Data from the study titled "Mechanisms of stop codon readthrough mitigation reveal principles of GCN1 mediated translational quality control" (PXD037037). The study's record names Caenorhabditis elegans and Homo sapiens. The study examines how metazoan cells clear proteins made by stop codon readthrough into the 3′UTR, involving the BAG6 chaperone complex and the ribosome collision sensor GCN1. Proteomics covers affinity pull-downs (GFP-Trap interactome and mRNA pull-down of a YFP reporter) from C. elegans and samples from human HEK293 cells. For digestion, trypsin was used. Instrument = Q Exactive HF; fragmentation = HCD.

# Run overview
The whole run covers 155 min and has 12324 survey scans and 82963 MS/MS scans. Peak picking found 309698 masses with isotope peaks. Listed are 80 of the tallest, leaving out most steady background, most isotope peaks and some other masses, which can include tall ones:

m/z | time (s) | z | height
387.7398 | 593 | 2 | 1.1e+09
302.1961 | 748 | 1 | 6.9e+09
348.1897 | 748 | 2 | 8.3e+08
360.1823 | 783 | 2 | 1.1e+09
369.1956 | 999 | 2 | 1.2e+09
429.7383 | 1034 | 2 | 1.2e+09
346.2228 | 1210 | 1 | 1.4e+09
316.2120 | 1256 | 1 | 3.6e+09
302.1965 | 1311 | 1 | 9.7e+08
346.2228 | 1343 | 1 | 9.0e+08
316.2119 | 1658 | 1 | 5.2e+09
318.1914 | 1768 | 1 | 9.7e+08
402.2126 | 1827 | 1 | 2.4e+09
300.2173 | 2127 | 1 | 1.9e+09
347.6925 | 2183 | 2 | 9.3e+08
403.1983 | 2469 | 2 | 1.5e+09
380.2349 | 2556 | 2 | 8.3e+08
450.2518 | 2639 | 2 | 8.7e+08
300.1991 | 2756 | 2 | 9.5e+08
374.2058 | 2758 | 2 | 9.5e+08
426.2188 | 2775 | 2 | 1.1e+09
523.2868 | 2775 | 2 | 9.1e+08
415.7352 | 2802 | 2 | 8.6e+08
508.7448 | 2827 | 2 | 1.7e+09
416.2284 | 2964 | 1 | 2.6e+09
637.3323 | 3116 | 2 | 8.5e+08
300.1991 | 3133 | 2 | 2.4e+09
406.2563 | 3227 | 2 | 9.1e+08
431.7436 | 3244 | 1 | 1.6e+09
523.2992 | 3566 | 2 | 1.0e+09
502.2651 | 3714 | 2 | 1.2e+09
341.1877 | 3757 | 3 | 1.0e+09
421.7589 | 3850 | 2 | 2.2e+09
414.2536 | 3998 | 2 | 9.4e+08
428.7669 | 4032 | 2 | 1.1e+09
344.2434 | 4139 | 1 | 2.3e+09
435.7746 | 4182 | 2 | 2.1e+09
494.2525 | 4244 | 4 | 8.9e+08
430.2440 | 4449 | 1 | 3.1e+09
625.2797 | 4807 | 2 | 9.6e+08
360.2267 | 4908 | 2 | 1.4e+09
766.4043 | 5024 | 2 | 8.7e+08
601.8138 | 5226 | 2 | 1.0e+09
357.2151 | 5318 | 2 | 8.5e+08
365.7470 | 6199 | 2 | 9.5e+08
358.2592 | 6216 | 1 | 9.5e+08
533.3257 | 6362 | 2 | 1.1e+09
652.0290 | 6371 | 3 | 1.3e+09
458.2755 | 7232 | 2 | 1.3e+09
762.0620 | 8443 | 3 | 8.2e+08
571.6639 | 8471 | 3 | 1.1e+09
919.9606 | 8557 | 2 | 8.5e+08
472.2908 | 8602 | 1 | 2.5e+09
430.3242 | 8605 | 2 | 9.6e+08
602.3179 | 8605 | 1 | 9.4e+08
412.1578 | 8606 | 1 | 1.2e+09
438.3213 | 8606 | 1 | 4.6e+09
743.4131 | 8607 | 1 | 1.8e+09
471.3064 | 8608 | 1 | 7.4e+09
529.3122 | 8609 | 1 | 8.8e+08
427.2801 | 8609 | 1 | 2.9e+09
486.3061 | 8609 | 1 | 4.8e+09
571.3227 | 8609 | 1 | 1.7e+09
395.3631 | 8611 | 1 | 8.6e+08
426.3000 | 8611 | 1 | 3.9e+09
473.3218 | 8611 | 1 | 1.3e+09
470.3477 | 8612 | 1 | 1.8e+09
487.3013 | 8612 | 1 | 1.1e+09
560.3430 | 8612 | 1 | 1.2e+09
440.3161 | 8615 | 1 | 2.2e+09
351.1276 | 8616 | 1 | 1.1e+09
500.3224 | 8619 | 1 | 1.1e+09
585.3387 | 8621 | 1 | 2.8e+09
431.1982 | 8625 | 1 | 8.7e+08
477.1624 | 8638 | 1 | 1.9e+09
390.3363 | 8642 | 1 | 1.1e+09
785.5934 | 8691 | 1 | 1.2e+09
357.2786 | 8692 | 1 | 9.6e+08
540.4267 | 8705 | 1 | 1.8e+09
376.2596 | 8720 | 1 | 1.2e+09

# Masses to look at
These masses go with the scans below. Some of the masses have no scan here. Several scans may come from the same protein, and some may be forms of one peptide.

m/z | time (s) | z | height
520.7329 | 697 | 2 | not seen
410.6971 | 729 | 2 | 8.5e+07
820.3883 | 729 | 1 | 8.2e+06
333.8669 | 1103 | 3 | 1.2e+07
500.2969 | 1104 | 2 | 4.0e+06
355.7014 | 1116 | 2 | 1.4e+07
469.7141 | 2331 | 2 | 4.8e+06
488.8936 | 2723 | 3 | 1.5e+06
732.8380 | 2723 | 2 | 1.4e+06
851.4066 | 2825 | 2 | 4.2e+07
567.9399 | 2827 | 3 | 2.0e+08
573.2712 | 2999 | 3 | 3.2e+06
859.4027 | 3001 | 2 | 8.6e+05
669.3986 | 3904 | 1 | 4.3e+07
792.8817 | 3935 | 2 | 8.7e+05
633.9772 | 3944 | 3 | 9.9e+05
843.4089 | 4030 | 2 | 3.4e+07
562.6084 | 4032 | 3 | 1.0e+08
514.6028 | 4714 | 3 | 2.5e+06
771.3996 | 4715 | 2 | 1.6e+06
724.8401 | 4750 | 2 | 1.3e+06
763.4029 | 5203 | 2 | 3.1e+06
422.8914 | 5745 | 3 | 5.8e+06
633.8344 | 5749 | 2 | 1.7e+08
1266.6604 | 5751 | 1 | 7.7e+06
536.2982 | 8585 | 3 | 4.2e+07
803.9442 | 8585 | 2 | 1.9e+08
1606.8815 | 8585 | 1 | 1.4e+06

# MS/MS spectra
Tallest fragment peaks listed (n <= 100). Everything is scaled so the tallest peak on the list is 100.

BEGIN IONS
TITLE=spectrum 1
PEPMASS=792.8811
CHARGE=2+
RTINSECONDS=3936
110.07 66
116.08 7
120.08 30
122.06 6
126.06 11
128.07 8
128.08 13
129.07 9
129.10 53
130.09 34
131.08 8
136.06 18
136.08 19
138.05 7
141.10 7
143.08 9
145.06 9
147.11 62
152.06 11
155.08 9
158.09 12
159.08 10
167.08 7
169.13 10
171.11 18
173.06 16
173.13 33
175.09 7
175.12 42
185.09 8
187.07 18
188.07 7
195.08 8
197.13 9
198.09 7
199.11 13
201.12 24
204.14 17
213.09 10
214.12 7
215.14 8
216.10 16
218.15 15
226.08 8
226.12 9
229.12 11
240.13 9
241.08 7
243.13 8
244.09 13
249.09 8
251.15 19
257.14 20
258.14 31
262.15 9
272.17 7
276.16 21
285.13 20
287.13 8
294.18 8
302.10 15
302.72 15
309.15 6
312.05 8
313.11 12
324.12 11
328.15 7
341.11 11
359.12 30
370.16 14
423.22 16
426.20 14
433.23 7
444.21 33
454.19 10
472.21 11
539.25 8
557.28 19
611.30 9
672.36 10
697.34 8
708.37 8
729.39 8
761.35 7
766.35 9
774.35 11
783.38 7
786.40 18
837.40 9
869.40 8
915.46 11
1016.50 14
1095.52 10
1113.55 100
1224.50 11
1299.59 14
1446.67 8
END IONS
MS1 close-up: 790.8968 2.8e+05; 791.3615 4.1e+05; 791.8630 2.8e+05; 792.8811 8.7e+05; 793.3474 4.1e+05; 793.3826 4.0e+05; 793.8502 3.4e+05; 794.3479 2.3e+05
Interpreted peaks: 147.11: y1 +K, 218.15: y2 +A, 433.23: y5 +GAS, 672.36: y8 +PAA, 729.39: y9 +G, 786.40: y10 +G, 915.46: y11 +E, 1016.50: y12 +T, 1113.55: y13 +P, 557.28: y13++, 173.06: b2 +N[Deamidated]G, 302.10: b3 +E, 359.12: b4 +G, 472.21: b5 +L, 129.10: y1-H2O, 130.09: y1-NH3, 201.12: y2-NH3, 341.11: b4-H2O, 454.19: b5-H2O, 145.06: a2, 444.21: a5, 198.09: internal GAS-H2O, 216.10: internal GAS, 226.08: internal GEG-H2O, 226.12: internal GPA, 240.13: internal PAA, 244.09: internal GEG, 287.13: internal AGAS, 328.15: internal PTE, 539.25: internal PTEGGP
Best candidate: N[Deamidated]GEGLPTEGGPAAGASAK (confidence 0.98)
Source protein: Microtubule End Binding Protein (ebp-1, Q9GRZ1)

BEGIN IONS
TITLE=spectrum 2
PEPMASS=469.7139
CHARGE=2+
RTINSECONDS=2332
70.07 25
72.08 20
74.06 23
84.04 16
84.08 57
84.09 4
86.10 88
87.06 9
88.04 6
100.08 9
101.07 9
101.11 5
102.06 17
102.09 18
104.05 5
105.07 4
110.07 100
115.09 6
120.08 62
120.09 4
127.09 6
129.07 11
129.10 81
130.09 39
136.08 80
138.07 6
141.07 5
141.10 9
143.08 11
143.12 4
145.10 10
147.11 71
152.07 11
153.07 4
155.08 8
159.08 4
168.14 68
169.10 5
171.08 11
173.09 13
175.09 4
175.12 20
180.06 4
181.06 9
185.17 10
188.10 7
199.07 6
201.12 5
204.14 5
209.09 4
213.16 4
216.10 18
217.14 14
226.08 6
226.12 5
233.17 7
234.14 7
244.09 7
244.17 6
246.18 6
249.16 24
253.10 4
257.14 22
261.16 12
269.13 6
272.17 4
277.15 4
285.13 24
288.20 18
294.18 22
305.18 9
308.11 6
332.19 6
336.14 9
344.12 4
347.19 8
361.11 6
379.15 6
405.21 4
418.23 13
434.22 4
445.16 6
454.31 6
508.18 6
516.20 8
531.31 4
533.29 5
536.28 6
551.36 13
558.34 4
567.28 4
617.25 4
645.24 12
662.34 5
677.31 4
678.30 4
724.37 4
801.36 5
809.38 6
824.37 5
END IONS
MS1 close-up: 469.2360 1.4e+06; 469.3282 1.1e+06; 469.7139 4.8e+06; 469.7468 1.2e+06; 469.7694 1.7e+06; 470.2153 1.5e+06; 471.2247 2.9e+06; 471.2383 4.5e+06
Interpreted peaks: 147.11: y1 +K, 294.18: y2 +F, 801.36: y6, 285.13: b2 +HF, 445.16: b3 +C[Carbamidomethyl], 516.20: b4 +A, 645.24: b5 +E, 129.10: y1-H2O, 130.09: y1-NH3, 277.15: y2-NH3, 405.21: y3-H2O, 257.14: a2, 617.25: a5, 379.15: internal FC[Carbamidomethyl]A, 508.18: internal FC[Carbamidomethyl]AE, 84.04: Imm-E-H2O, 84.08: Imm-K-NH3, 101.11: Imm-K, 102.06: Imm-E, 110.07: Imm-H, 120.08: Imm-F
Best candidate: HFC[Carbamidomethyl]AEFK (confidence 0.98)
Source protein: Heat shock protein hsp-1 (hsp-1, P09446) (or a close relative)

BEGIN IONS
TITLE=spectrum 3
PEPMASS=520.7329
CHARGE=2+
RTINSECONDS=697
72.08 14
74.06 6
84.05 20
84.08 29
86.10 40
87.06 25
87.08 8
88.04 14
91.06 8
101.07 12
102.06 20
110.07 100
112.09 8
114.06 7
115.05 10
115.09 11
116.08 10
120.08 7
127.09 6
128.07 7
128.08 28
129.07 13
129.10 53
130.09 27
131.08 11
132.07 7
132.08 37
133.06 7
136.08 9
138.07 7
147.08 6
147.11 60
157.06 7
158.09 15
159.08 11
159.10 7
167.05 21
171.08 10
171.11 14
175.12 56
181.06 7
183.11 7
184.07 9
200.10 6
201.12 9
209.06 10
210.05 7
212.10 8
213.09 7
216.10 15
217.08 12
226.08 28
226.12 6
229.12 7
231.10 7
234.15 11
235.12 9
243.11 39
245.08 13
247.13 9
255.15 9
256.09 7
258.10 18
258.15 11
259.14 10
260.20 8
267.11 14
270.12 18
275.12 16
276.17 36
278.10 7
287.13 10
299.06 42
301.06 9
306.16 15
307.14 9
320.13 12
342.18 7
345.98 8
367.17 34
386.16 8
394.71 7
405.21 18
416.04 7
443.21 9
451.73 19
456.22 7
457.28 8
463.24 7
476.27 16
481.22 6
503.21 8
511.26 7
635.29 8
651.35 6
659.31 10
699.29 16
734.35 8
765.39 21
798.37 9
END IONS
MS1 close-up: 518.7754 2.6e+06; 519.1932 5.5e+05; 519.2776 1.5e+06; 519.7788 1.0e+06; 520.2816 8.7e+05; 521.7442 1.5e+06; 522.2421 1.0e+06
Interpreted peaks: 133.06: y1 +N, 270.12: y2 +H, 367.17: y3 +P, 481.22: y4 +N, 699.29: y6 +AM[Oxidation], 798.37: y7 +V, 243.11: b2 +NQ, 342.18: b3 +V, 115.05: y1-H2O, 635.29: y6-CH4SO, 734.35: y7-CH4SO, 226.08: b2-NH3, 87.06: a1, 72.08: Imm-V, 84.05: Imm-Q-NH3, 101.07: Imm-Q, 110.07: Imm-H
Best candidate: NQVAM[Oxidation]NPHN (confidence 0.70)
Source protein: Heat shock protein hsp-1 (hsp-1, P09446), if the peptide is right

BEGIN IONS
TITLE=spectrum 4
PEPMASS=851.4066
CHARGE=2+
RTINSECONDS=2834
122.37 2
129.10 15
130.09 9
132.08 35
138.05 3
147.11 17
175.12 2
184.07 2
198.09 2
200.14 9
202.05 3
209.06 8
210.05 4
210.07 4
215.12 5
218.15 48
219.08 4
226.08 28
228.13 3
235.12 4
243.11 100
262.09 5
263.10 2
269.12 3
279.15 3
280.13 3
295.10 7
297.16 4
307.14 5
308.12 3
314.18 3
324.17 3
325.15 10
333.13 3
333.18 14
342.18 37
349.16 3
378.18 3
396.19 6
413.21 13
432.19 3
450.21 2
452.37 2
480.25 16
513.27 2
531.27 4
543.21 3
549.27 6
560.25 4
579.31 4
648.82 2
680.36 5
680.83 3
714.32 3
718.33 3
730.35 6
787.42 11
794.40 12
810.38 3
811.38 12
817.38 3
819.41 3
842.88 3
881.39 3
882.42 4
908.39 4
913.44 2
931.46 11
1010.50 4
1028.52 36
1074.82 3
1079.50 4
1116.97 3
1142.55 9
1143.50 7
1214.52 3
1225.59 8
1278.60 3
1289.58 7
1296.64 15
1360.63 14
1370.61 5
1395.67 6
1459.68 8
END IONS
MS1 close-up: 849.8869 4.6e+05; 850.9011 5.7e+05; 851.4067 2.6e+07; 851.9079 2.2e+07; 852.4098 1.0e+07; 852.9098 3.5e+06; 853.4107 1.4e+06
Interpreted peaks: 147.11: y1 +K, 218.15: y2 +A, 333.18: y3 +D, 480.25: y4 +F, 579.31: y5 +V, 680.36: y6 +T, 794.40: y7 +N, 931.46: y8 +H, 1028.52: y9 +P, 1142.55: y10 +N, 1289.58: y11 +M[Oxidation], 1360.63: y12 +A, 680.83: y12++, 1459.68: y13 +V, 730.35: y13++, 243.11: b2 +NQ, 342.18: b3 +V, 413.21: b4 +A, 560.25: b5 +M[Oxidation], 908.39: b8 +NPH, 129.10: y1-H2O, 130.09: y1-NH3, 200.14: y2-H2O, 913.44: y8-H2O, 1010.50: y9-H2O, 1225.59: y11-CH4SO, 1296.64: y12-CH4SO, 648.82: y12-CH4SO++, 226.08: b2-NH3, 324.17: b3-H2O, 325.15: b3-NH3, 396.19: b4-NH3, 543.21: b5-NH3, 215.12: a2, 314.18: a3, 842.88: prec-NH3++, 219.08: internal AM[Oxidation], 228.13: internal QV, 235.12: internal PH, 262.09: internal M[Oxidation]N, 349.16: internal NPH, 432.19: internal VAM[Oxidation]N, 450.21: internal PHNT, 549.27: internal PHNTV
Best candidate: NQVAM[Oxidation]NPHNTVFDAK (confidence 0.99)
Source protein: Heat shock protein hsp-1 (hsp-1, P09446)

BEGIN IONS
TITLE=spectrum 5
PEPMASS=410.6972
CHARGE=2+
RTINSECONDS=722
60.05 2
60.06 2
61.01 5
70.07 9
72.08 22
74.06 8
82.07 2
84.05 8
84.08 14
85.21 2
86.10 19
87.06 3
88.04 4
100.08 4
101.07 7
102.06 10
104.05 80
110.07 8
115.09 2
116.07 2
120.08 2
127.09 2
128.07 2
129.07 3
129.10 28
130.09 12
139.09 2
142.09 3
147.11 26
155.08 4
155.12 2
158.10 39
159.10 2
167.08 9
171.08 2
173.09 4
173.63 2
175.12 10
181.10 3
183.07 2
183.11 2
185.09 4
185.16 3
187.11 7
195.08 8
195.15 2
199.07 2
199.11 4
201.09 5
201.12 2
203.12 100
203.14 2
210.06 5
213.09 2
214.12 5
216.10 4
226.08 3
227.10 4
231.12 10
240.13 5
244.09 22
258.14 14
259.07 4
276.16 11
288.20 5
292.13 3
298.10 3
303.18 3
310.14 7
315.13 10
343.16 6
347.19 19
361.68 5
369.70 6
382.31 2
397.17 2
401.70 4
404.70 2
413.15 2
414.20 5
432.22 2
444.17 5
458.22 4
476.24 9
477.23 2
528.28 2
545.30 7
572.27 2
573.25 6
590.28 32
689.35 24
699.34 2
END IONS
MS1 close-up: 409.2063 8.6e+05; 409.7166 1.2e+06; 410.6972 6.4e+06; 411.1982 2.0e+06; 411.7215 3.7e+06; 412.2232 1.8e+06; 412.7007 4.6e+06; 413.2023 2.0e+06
Interpreted peaks: 147.11: y1 +K, 276.16: y2 +E, 347.19: y3 +A, 476.24: y4 +E, 590.28: y5 +N, 689.35: y6 +V, 231.12: b2 +MV, 129.10: y1-H2O, 130.09: y1-NH3, 258.14: y2-H2O, 458.22: y4-H2O, 572.27: y5-H2O, 573.25: y5-NH3, 203.12: a2, 173.09: internal EA-CO, 183.07: internal EA-H2O, 201.09: internal EA, 214.12: internal VN, 216.10: internal NE-CO, 226.08: internal NE-H2O, 244.09: internal NE, 315.13: internal NEA, 343.16: internal VNE, 414.20: internal VNEA, 444.17: internal NEAE, 72.08: Imm-V, 84.05: Imm-E-H2O, 84.08: Imm-K-NH3, 87.06: Imm-N, 102.06: Imm-E, 104.05: Imm-M
Best candidate: MVNEAEK (confidence 0.99)
Source protein: Heat shock protein hsp-1 (hsp-1, P09446)

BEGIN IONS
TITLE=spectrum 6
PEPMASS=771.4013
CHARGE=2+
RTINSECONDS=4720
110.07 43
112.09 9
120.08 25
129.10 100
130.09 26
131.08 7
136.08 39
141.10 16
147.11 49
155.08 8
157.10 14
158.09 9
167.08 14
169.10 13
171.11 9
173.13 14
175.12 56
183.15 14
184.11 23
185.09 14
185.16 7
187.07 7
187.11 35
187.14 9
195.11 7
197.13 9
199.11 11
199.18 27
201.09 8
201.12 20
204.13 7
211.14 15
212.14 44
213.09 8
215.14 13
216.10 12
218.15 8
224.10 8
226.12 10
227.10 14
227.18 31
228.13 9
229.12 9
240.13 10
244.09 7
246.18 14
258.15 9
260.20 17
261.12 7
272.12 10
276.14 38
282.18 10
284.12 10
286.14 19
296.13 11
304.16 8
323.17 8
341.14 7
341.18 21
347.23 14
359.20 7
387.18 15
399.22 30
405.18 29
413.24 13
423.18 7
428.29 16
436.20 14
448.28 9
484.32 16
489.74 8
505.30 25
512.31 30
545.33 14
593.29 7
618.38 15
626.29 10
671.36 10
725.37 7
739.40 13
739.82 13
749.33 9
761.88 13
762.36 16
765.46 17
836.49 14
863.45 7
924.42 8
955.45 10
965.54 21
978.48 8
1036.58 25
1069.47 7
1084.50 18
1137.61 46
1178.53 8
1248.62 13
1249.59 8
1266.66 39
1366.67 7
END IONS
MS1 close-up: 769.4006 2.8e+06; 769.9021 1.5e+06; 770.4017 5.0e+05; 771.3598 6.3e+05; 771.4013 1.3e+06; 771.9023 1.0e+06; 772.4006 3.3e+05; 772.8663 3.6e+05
Interpreted peaks: 147.11: y1 +K, 246.18: y2 +V, 347.23: y3 +T, 448.28: y4 +T, 505.30: y5 +G, 618.38: y6 +L, 765.46: y7 +F, 836.49: y8 +A, 965.54: y9 +E, 1036.58: y10 +A, 1137.61: y11 +T, 1266.66: y12 +E, 276.14: b2 +M[Oxidation]K, 405.18: b3 +E, 924.42: b8, 129.10: y1-H2O, 130.09: y1-NH3, 1248.62: y12-H2O, 212.14: b2-CH4SO, 341.18: b3-CH4SO, 1178.53: b11-NH3, 739.40: prec-CH4SO++, 272.12: internal AEA, 120.08: Imm-F
Best candidate: M[Oxidation]KETAEAFLGTTVK (confidence 0.99)
Source protein: Heat shock protein hsp-1 (hsp-1, P09446)

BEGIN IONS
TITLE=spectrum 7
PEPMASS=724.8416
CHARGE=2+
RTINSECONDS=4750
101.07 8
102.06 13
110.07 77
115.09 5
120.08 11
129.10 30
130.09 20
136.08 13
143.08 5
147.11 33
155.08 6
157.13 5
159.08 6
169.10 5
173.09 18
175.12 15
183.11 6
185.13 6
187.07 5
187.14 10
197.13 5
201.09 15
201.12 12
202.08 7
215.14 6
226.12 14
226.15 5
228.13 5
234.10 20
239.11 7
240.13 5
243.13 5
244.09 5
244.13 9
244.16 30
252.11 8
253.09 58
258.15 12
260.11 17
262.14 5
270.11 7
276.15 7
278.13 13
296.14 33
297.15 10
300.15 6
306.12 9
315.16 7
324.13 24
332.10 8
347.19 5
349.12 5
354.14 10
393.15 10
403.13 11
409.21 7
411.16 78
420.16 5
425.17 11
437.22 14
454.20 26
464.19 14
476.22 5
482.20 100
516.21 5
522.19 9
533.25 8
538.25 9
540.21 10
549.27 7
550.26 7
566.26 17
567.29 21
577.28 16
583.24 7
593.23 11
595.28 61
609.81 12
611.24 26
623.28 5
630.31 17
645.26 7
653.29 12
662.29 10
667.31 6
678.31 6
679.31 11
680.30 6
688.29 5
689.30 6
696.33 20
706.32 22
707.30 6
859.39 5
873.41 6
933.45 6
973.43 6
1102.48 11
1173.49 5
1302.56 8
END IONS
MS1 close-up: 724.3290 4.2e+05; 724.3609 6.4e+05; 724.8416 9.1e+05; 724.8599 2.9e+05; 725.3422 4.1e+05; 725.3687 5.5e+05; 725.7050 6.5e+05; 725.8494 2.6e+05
Compared with scan 5, the neutral mass is about 628.29 Da heavier. The peaks in common include scan 5's y1, y2, y3 and y4. Shifted by that mass: scan 5's b2 to 859.39 (b7 here).
Interpreted peaks: 147.11: y1 +K, 276.15: y2 +E, 347.19: y3 +A, 476.22: y4 +E, 609.81: y10++, 667.31: y11++ +D, 859.39: b7, 973.43: b8 +N, 1102.48: b9 +E, 1173.49: b10 +A, 1302.56: b11 +E, 129.10: y1-H2O, 130.09: y1-NH3, 258.15: y2-H2O, 102.06: Imm-E
Best candidate: DDIERMVNEAEK (confidence 0.90)
Source protein: Heat shock protein hsp-1 (hsp-1, P09446)

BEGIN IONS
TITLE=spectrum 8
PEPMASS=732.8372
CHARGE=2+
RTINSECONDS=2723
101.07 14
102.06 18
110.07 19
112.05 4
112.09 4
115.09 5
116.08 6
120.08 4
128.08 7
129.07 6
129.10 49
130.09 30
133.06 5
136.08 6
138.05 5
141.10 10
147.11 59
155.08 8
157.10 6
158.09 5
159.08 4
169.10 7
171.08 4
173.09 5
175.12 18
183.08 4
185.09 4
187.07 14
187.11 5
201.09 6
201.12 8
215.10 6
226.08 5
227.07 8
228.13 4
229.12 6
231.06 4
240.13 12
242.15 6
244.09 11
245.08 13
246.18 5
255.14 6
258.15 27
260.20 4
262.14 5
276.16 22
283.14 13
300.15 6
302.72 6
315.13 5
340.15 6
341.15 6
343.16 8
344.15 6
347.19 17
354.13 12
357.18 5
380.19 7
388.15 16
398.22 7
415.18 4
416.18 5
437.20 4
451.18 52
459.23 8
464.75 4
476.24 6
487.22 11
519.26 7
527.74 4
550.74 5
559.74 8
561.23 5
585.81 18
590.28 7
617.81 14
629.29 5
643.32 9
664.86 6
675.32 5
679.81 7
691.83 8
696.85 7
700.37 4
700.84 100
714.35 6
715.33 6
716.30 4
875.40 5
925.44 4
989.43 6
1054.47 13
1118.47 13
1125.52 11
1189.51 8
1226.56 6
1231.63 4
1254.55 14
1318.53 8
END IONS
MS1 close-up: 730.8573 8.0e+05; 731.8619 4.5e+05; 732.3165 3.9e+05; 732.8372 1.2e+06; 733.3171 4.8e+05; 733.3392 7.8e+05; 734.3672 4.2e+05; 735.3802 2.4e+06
Compared with scan 7, the neutral mass is about 15.99 Da heavier. Shared peaks include scan 7's y1, y2, y3 and y4. Moved by the same mass, divided by the ion's charge: that scan's b7 to 875.40, b8 to 989.43, b9 to 1118.47, b10 to 1189.51, y10++ to 617.81.
Interpreted peaks: 147.11: y1 +K, 276.16: y2 +E, 347.19: y3 +A, 476.24: y4 +E, 590.28: y5 +N, 617.81: y10++, 675.32: y11++ +D, 231.06: b2 +DD, 344.15: b3 +I, 629.29: b5 +ER, 875.40: b7 +M[Oxidation]V, 989.43: b8 +N, 1118.47: b9 +E, 559.74: b9++, 1189.51: b10 +A, 129.10: y1-H2O, 130.09: y1-NH3, 258.15: y2-H2O, 585.81: y10-CH4SO++, 643.32: y11-CH4SO++, 925.44: b8-CH4SO, 1054.47: b9-CH4SO, 550.74: b9-H2O++, 1125.52: b10-CH4SO, 700.84: prec-CH4SO++, 315.13: internal NEA, 343.16: internal VNE, 102.06: Imm-E, 112.09: Imm-R-NH3
Best candidate: DDIERM[Oxidation]VNEAEK (confidence 0.99)
Source protein: Heat shock protein hsp-1 (hsp-1, P09446)

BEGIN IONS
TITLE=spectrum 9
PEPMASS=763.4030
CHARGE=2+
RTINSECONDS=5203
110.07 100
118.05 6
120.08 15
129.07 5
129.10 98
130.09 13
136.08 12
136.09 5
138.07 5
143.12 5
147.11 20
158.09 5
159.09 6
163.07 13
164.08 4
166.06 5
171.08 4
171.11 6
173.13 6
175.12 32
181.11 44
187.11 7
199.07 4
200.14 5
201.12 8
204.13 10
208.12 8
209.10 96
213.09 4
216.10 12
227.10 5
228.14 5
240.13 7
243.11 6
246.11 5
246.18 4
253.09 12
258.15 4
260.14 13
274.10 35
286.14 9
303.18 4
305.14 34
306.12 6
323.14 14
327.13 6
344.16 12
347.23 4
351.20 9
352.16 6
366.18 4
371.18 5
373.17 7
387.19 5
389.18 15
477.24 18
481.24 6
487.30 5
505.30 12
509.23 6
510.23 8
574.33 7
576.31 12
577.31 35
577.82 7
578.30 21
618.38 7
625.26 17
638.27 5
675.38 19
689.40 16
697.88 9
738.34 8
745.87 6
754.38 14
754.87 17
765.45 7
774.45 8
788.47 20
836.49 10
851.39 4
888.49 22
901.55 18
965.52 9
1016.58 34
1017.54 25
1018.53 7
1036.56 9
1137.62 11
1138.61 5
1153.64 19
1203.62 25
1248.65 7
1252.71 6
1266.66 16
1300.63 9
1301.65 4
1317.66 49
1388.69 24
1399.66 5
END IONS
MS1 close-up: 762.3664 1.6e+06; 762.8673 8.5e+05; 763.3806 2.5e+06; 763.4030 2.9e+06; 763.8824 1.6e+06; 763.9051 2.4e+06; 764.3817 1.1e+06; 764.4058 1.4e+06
Relative to scan 6, the neutral mass is about 16.00 Da lighter. Recurring here: scan 6's y5, y6, y7, y8, y9, y10, y11 and y12. Shifted by that mass: scan 6's b2 to 260.14, b3 to 389.18.
Interpreted peaks: 147.11: y1 +K, 246.18: y2 +V, 347.23: y3 +T, 505.30: y5 +GT, 618.38: y6 +L, 765.45: y7 +F, 836.49: y8 +A, 965.52: y9 +E, 1036.56: y10 +A, 1137.62: y11 +T, 1266.66: y12 +E, 697.88: y13++ +K, 260.14: b2 +MK, 389.18: b3 +E, 129.10: y1-H2O, 130.09: y1-NH3, 1248.65: y12-H2O, 243.11: b2-NH3, 371.18: b3-H2O, 120.08: Imm-F
Best candidate: MKETAEAFLGTTVK (confidence 0.99)
Source protein: Heat shock protein hsp-1 (hsp-1, P09446)
Likely also present: HANWENVTSALQR [z=2] - 175.12: y1, 209.10: b2, 303.18: y2, 323.14: b3, 487.30: y4, 509.23: b4, 574.33: y5, 638.27: b5, 675.38: y6, 774.45: y7, 888.49: y8, 1203.62: y10, 1317.66: y11, 1388.69: y12

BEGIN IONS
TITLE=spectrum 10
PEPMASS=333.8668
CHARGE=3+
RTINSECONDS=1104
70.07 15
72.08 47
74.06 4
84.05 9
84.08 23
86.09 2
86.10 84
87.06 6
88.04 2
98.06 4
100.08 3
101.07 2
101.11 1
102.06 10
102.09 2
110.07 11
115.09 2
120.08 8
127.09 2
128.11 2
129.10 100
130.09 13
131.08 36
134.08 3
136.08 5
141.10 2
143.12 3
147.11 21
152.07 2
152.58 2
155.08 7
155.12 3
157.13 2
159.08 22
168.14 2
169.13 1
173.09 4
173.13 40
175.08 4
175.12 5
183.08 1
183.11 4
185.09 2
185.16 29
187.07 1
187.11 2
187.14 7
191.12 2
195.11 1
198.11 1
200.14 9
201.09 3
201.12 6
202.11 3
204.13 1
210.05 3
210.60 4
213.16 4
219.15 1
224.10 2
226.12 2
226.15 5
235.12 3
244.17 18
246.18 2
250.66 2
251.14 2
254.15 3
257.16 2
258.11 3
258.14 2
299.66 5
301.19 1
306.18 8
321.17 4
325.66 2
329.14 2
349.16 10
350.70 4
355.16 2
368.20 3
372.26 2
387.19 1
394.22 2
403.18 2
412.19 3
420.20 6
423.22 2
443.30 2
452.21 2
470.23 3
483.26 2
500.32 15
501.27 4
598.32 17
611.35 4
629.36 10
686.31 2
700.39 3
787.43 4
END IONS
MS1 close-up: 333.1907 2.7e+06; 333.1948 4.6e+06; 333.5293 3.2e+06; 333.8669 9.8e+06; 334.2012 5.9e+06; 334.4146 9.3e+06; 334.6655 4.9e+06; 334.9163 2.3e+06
Interpreted peaks: 147.11: y1 +K, 74.06: y1++, 244.17: y2 +P, 372.26: y3 +K, 443.30: y4 +A, 500.32: y5 +G, 250.66: y5++, 629.36: y6 +E, 700.39: y7 +A, 350.70: y7++, 787.43: y8 +S, 394.22: y8++, 213.16: b2 +VI, 129.10: y1-H2O, 130.09: y1-NH3, 226.15: y2-H2O, 611.35: y6-H2O, 306.18: y6-H2O++, 185.16: a2, 257.16: internal GAK, 258.11: internal AEG, 329.14: internal AEGA, 70.07: Imm-P, 72.08: Imm-V, 84.05: Imm-E-H2O, 84.08: Imm-K-NH3, 86.10: Imm-L/I, 101.11: Imm-K, 102.06: Imm-E
Best candidate: VISAEGAKPK (confidence 0.99)
Source protein: Heat shock protein hsp-1 (hsp-1, P09446)

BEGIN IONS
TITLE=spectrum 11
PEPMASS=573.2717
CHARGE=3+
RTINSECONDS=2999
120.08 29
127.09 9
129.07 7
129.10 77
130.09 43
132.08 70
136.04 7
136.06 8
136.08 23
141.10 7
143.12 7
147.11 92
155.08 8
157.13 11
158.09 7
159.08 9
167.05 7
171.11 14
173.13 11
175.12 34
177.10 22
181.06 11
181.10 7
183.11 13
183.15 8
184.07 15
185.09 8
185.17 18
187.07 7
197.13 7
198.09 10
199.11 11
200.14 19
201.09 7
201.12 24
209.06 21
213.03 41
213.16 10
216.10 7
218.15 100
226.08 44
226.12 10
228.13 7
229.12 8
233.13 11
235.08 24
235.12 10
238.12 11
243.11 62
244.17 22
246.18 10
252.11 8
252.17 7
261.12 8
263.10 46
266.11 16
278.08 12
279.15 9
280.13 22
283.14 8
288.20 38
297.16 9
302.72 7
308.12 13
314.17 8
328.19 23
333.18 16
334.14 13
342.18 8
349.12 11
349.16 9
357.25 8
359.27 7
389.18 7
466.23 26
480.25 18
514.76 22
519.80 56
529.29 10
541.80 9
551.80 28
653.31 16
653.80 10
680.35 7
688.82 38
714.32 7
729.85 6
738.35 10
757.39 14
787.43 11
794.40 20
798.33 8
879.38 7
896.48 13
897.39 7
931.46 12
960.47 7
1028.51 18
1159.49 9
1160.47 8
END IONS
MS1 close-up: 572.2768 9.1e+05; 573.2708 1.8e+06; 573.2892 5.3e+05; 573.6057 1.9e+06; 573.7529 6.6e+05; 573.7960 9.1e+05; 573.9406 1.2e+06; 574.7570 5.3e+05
Relative to scan 4, the neutral mass is about 15.99 Da heavier. Recurring here: that scan's y1, y2, y3, y4, y6, y7, y8 and y9. Moved by the same mass, divided by the ion's charge: scan 4's y12++ to 688.82, y13++ to 738.35.
Interpreted peaks: 147.11: y1 +K, 218.15: y2 +A, 333.18: y3 +D, 480.25: y4 +F, 680.35: y6 +TV, 794.40: y7 +N, 931.46: y8 +H, 466.23: y8++, 1028.51: y9 +P, 514.76: y9++, 653.31: y11++ +M[Dioxidation]N, 688.82: y12++ +A, 738.35: y13++ +V, 243.11: b2 +NQ, 342.18: b3 +V, 129.10: y1-H2O, 130.09: y1-NH3, 200.14: y2-H2O, 201.12: y2-NH3, 729.85: y13-NH3++, 226.08: b2-NH3, 334.14: internal VAM[Dioxidation], 349.12: internal AM[Dioxidation]N, 120.08: Imm-F
Best candidate: NQVAM[Dioxidation]NPHNTVFDAK (confidence 0.90)
Source protein: Heat shock protein hsp-1 (hsp-1, P09446)

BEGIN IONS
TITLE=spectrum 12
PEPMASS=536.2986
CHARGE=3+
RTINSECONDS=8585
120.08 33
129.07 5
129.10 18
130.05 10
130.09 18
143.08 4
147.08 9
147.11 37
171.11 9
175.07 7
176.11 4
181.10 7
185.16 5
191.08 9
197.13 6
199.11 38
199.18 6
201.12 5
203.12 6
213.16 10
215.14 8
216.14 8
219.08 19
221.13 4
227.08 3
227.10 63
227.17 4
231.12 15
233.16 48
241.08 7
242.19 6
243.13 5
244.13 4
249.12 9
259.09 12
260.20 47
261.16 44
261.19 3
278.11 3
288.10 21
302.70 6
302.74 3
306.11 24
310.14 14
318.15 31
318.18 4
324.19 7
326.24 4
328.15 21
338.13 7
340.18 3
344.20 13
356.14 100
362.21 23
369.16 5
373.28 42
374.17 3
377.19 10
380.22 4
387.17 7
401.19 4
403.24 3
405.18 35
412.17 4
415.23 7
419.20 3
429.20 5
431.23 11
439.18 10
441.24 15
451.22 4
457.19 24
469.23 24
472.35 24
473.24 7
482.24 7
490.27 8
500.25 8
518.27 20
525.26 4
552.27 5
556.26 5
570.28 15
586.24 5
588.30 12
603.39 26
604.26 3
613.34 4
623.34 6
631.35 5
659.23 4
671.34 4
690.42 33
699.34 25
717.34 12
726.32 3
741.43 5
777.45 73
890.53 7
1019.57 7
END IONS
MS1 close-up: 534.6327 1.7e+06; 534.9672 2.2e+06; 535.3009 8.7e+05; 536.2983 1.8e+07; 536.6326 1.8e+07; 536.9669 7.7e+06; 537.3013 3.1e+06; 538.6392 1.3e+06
Interpreted peaks: 147.11: y1 +K, 260.20: y2 +L, 373.28: y3 +L, 472.35: y4 +V, 603.39: y5 +M, 690.42: y6 +S, 777.45: y7 +S, 890.53: y8 +I, 623.34: y11++ +PEE, 261.16: b2 +IF, 362.21: b3 +T, 588.30: b5 +PE, 717.34: b6 +E, 129.10: y1-H2O, 130.09: y1-NH3, 242.19: y2-H2O, 380.22: y7-H2O++, 344.20: b3-H2O, 699.34: b6-H2O, 233.16: a2, 288.10: internal SSM-H2O, 306.11: internal SSM, 310.14: internal TPE-H2O, 318.15: internal SMV, 326.24: internal VLL, 328.15: internal TPE, 338.13: internal PEE-H2O, 356.14: internal PEE, 405.18: internal SSMV, 419.20: internal ISSM, 431.23: internal SMVL, 457.19: internal TPEE, 469.23: internal PEEI, 556.26: internal PEEIS, 120.08: Imm-F
Best candidate: IFTPEEISSMVLLK (confidence 0.99)
Source protein: Heat shock protein hsp-1 (hsp-1, P09446)

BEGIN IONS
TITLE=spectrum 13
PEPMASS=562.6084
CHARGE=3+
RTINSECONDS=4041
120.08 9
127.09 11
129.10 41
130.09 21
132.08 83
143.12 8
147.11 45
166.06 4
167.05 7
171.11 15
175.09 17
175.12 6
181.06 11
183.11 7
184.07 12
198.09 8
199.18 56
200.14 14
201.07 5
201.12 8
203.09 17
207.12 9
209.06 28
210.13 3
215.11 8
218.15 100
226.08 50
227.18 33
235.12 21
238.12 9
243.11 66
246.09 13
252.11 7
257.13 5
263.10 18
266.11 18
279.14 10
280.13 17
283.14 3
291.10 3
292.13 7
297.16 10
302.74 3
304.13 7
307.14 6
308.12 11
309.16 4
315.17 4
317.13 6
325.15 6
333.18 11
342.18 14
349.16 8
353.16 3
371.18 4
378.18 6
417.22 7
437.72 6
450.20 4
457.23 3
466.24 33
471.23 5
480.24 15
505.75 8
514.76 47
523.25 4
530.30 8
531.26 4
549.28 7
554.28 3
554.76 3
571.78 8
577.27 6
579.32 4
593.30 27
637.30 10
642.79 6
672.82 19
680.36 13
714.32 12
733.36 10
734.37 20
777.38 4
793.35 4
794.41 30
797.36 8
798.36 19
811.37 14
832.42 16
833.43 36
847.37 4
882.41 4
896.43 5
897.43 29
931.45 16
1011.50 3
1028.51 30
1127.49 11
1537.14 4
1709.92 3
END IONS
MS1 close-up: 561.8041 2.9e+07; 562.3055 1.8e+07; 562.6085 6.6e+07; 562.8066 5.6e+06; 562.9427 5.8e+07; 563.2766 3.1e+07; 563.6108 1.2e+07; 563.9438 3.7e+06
Relative to scan 4, the neutral mass is about 16.00 Da lighter. Recurring here: scan 4's y2, y3, y4, y5, y6, y7, y8 and y9. Moved by the same mass, divided by the ion's charge: scan 4's y12++ to 672.82.
Interpreted peaks: 147.11: y1 +K, 218.15: y2 +A, 333.18: y3 +D, 480.24: y4 +F, 579.32: y5 +V, 680.36: y6 +T, 794.41: y7 +N, 931.45: y8 +H, 466.24: y8++, 1028.51: y9 +P, 514.76: y9++, 571.78: y10++ +N, 637.30: y11++ +M, 672.82: y12++ +A, 243.11: b2 +NQ, 342.18: b3 +V, 129.10: y1-H2O, 130.09: y1-NH3, 200.14: y2-H2O, 201.12: y2-NH3, 315.17: y3-H2O, 777.38: y7-NH3, 457.23: y8-H2O++, 1011.50: y9-NH3, 505.75: y9-H2O++, 226.08: b2-NH3, 325.15: b3-NH3, 215.11: a2, 317.13: internal AMN, 349.16: internal NPH, 353.16: internal HNT, 549.28: internal PHNTV, 120.08: Imm-F
Best candidate: NQVAMNPHNTVFDAK (confidence 0.99)
Source protein: Heat shock protein hsp-1 (hsp-1, P09446)
Likely also present: IIVGM[Oxidation]PTYGR [z=2] - 175.12: y1, 227.18: b2, 530.30: b5, 593.30: y5, 797.36: y7, 896.43: y8

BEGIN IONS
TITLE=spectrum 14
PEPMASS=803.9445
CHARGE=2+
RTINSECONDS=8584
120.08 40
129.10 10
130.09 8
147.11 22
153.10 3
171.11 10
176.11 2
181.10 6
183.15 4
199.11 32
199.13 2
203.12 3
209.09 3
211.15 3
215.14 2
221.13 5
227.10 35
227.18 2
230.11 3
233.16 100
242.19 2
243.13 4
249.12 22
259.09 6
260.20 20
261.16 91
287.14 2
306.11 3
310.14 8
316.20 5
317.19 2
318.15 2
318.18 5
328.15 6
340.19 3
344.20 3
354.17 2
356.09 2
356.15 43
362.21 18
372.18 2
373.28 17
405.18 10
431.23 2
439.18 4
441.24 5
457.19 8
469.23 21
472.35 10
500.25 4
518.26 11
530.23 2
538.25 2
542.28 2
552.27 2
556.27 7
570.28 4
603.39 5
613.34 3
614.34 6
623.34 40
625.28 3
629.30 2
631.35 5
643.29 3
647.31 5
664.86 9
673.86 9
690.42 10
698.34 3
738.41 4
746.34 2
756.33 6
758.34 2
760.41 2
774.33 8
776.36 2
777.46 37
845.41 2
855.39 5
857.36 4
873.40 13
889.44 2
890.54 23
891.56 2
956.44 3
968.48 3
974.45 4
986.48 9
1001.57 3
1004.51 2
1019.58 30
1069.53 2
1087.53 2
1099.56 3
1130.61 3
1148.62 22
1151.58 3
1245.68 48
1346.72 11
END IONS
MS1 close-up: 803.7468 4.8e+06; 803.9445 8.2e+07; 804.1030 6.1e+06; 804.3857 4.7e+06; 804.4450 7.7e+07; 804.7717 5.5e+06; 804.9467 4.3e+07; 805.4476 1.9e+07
Same neutral mass as scan 12, in a different charge state and at about the same time. Recurring here: scan 12's y2, y3, y4, y5, y6, y7, y8 and y11++.
Interpreted peaks: 147.11: y1 +K, 260.20: y2 +L, 373.28: y3 +L, 472.35: y4 +V, 603.39: y5 +M, 690.42: y6 +S, 777.46: y7 +S, 890.54: y8 +I, 1019.58: y9 +E, 1148.62: y10 +E, 1245.68: y11 +P, 623.34: y11++, 1346.72: y12 +T, 673.86: y12++, 261.16: b2 +IF, 362.21: b3 +T, 129.10: y1-H2O, 130.09: y1-NH3, 242.19: y2-H2O, 1001.57: y9-H2O, 1130.61: y10-H2O, 614.34: y11-H2O++, 664.86: y12-H2O++, 344.20: b3-H2O, 986.48: b9-H2O, 233.16: a2, 171.11: internal TP-CO, 181.10: internal TP-H2O, 199.11: internal TP, 209.09: internal PE-H2O, 215.14: internal EI-CO, 221.13: internal FT-CO, 227.10: internal PE, 227.18: internal LL, 243.13: internal EI, 249.12: internal FT, 259.09: internal EE, 306.11: internal SSM, 310.14: internal TPE-H2O, 318.15: internal SMV, 328.15: internal TPE, 354.17: internal EEI-H2O, 356.15: internal PEE, 372.18: internal EEI, 405.18: internal SSMV, 431.23: internal SMVL, 457.19: internal TPEE, 469.23: internal PEEI, 643.29: internal PEEISS, 120.08: Imm-F
Best candidate: IFTPEEISSMVLLK (confidence 0.99)
Source protein: Heat shock protein hsp-1 (hsp-1, P09446)

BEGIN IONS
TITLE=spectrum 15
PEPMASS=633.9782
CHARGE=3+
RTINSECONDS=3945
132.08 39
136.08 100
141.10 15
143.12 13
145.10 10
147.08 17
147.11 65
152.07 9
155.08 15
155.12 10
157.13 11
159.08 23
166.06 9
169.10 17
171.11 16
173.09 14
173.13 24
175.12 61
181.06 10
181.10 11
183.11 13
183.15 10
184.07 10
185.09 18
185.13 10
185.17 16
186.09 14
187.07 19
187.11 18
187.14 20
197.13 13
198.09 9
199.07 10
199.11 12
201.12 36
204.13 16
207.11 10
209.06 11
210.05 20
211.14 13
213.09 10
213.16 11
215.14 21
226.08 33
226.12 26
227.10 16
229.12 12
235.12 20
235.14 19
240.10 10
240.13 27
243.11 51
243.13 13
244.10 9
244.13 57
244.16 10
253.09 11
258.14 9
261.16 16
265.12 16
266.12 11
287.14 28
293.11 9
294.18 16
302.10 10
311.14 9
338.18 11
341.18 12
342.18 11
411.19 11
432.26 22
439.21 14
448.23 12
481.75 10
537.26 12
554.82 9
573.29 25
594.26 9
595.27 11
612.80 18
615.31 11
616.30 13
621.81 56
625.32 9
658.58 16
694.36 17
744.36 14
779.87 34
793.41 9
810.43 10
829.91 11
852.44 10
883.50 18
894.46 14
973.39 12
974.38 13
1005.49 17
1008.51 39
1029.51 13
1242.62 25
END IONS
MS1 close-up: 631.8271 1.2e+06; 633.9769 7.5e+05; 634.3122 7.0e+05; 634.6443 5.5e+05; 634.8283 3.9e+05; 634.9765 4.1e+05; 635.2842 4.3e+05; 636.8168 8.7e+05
Compared with scan 13, the neutral mass is about 214.11 Da heavier. Shared peaks include that scan's b2 and b3. Shifted by that mass: scan 13's y2 to 432.26 (y3 here), y4 to 694.36 (y5 here), y5 to 793.41 (y6 here), y6 to 894.46 (y7 here), y7 to 1008.51 (y8 here).
Interpreted peaks: 175.12: y1 +R, 432.26: y3 +AK[Carboxymethyl], 694.36: y5 +FD, 793.41: y6 +V, 894.46: y7 +T, 1008.51: y8 +N, 573.29: y9++ +H, 1242.62: y10 +P, 621.81: y10++, 744.36: y12++ +MN, 779.87: y13++ +A, 243.11: b2 +NQ, 342.18: b3 +V, 612.80: y10-H2O++, 226.08: b2-NH3, 595.27: b11-NH3++
Best candidate: NQVAMNPHNTVFDAK[Carboxymethyl]R (confidence 0.75)
Source protein: Heat shock protein hsp-1 (hsp-1, P09446), if the peptide is right

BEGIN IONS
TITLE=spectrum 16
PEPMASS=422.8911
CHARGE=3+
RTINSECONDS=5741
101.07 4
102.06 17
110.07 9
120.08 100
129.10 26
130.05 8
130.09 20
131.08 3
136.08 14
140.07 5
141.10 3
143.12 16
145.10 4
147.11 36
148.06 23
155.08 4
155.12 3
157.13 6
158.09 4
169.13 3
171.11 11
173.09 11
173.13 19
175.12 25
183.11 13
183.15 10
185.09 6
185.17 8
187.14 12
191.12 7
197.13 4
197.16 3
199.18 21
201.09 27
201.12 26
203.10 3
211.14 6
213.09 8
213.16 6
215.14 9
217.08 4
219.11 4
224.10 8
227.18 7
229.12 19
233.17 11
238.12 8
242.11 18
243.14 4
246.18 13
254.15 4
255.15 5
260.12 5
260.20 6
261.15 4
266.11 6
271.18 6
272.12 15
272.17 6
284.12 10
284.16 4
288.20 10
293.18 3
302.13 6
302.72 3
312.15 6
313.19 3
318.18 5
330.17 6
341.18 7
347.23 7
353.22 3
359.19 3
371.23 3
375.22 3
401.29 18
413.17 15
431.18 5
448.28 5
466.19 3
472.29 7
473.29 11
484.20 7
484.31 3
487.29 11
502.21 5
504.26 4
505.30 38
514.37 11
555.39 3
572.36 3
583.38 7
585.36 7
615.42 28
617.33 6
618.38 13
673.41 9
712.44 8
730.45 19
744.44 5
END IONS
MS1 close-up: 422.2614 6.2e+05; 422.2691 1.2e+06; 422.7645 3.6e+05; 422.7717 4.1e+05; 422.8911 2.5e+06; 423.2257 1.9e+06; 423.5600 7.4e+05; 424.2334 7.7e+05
Against scan 9, this peptide measures about 259.14 Da lighter. Recurring here: scan 9's y1, y2, y3, y5 and y6.
Interpreted peaks: 147.11: y1 +K, 246.18: y2 +V, 347.23: y3 +T, 448.28: y4 +T, 505.30: y5 +G, 618.38: y6 +L, 302.13: b3 +ETA, 431.18: b4 +E, 502.21: b5 +A, 129.10: y1-H2O, 130.09: y1-NH3, 487.29: y5-H2O, 213.09: b2-H2O, 284.12: b3-H2O, 413.17: b4-H2O, 484.20: b5-H2O, 102.06: a1, 203.10: a2, 242.11: internal GTT-H2O, 260.12: internal GTT, 272.12: internal AEA, 359.19: internal GTTV, 120.08: Imm-F
Best candidate: ETAEAFLGTTVK (confidence 0.99)
Source protein: Heat shock protein hsp-1 (hsp-1, P09446)

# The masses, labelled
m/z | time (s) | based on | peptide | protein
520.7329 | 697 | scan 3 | NQVAM[Oxidation]NPHN (uncertain) | hsp-1, if the peptide is right
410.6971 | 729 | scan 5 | MVNEAEK | hsp-1
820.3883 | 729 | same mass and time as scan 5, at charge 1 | MVNEAEK | hsp-1
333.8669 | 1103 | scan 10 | VISAEGAKPK | hsp-1
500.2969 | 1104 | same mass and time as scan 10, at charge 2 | VISAEGAKPK | hsp-1
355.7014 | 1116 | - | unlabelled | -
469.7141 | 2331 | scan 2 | HFC[Carbamidomethyl]AEFK | hsp-1 (or a close relative)
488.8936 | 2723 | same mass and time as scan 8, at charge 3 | DDIERM[Oxidation]VNEAEK | hsp-1
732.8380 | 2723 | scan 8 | DDIERM[Oxidation]VNEAEK | hsp-1
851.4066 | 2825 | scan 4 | NQVAM[Oxidation]NPHNTVFDAK | hsp-1
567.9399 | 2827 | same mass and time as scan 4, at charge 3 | NQVAM[Oxidation]NPHNTVFDAK | hsp-1
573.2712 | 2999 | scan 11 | NQVAM[Dioxidation]NPHNTVFDAK | hsp-1
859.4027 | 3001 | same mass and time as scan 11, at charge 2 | NQVAM[Dioxidation]NPHNTVFDAK | hsp-1
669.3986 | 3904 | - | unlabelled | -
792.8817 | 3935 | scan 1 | N[Deamidated]GEGLPTEGGPAAGASAK | ebp-1
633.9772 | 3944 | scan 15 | NQVAMNPHNTVFDAK[Carboxymethyl]R (uncertain) | hsp-1, if the peptide is right
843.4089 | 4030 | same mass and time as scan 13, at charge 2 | NQVAMNPHNTVFDAK | hsp-1
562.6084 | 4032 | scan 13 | NQVAMNPHNTVFDAK | hsp-1
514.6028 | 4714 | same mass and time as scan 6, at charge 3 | M[Oxidation]KETAEAFLGTTVK | hsp-1
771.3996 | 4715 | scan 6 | M[Oxidation]KETAEAFLGTTVK | hsp-1
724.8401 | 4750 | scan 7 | DDIERMVNEAEK | hsp-1
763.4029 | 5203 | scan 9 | MKETAEAFLGTTVK | hsp-1
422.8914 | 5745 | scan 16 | ETAEAFLGTTVK | hsp-1
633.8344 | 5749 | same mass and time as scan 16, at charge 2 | ETAEAFLGTTVK | hsp-1
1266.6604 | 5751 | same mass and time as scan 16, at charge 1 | ETAEAFLGTTVK | hsp-1
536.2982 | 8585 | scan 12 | IFTPEEISSMVLLK | hsp-1
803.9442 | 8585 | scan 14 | IFTPEEISSMVLLK | hsp-1
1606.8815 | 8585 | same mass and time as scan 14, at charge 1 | IFTPEEISSMVLLK | hsp-1

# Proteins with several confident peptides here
- Scans 2, 4, 5, 6, 7, 8, 9, 10, 11, 12, 13, 14 and 16: 8 peptides of Heat shock protein hsp-1 (hsp-1, P09446). These scans cover residues 57-71, 94-103, 114-141, 241-247 and 514-525 of its 640 residues. 1 of the peptides could also come from a close relative. Scans 3 and 15 may belong here too.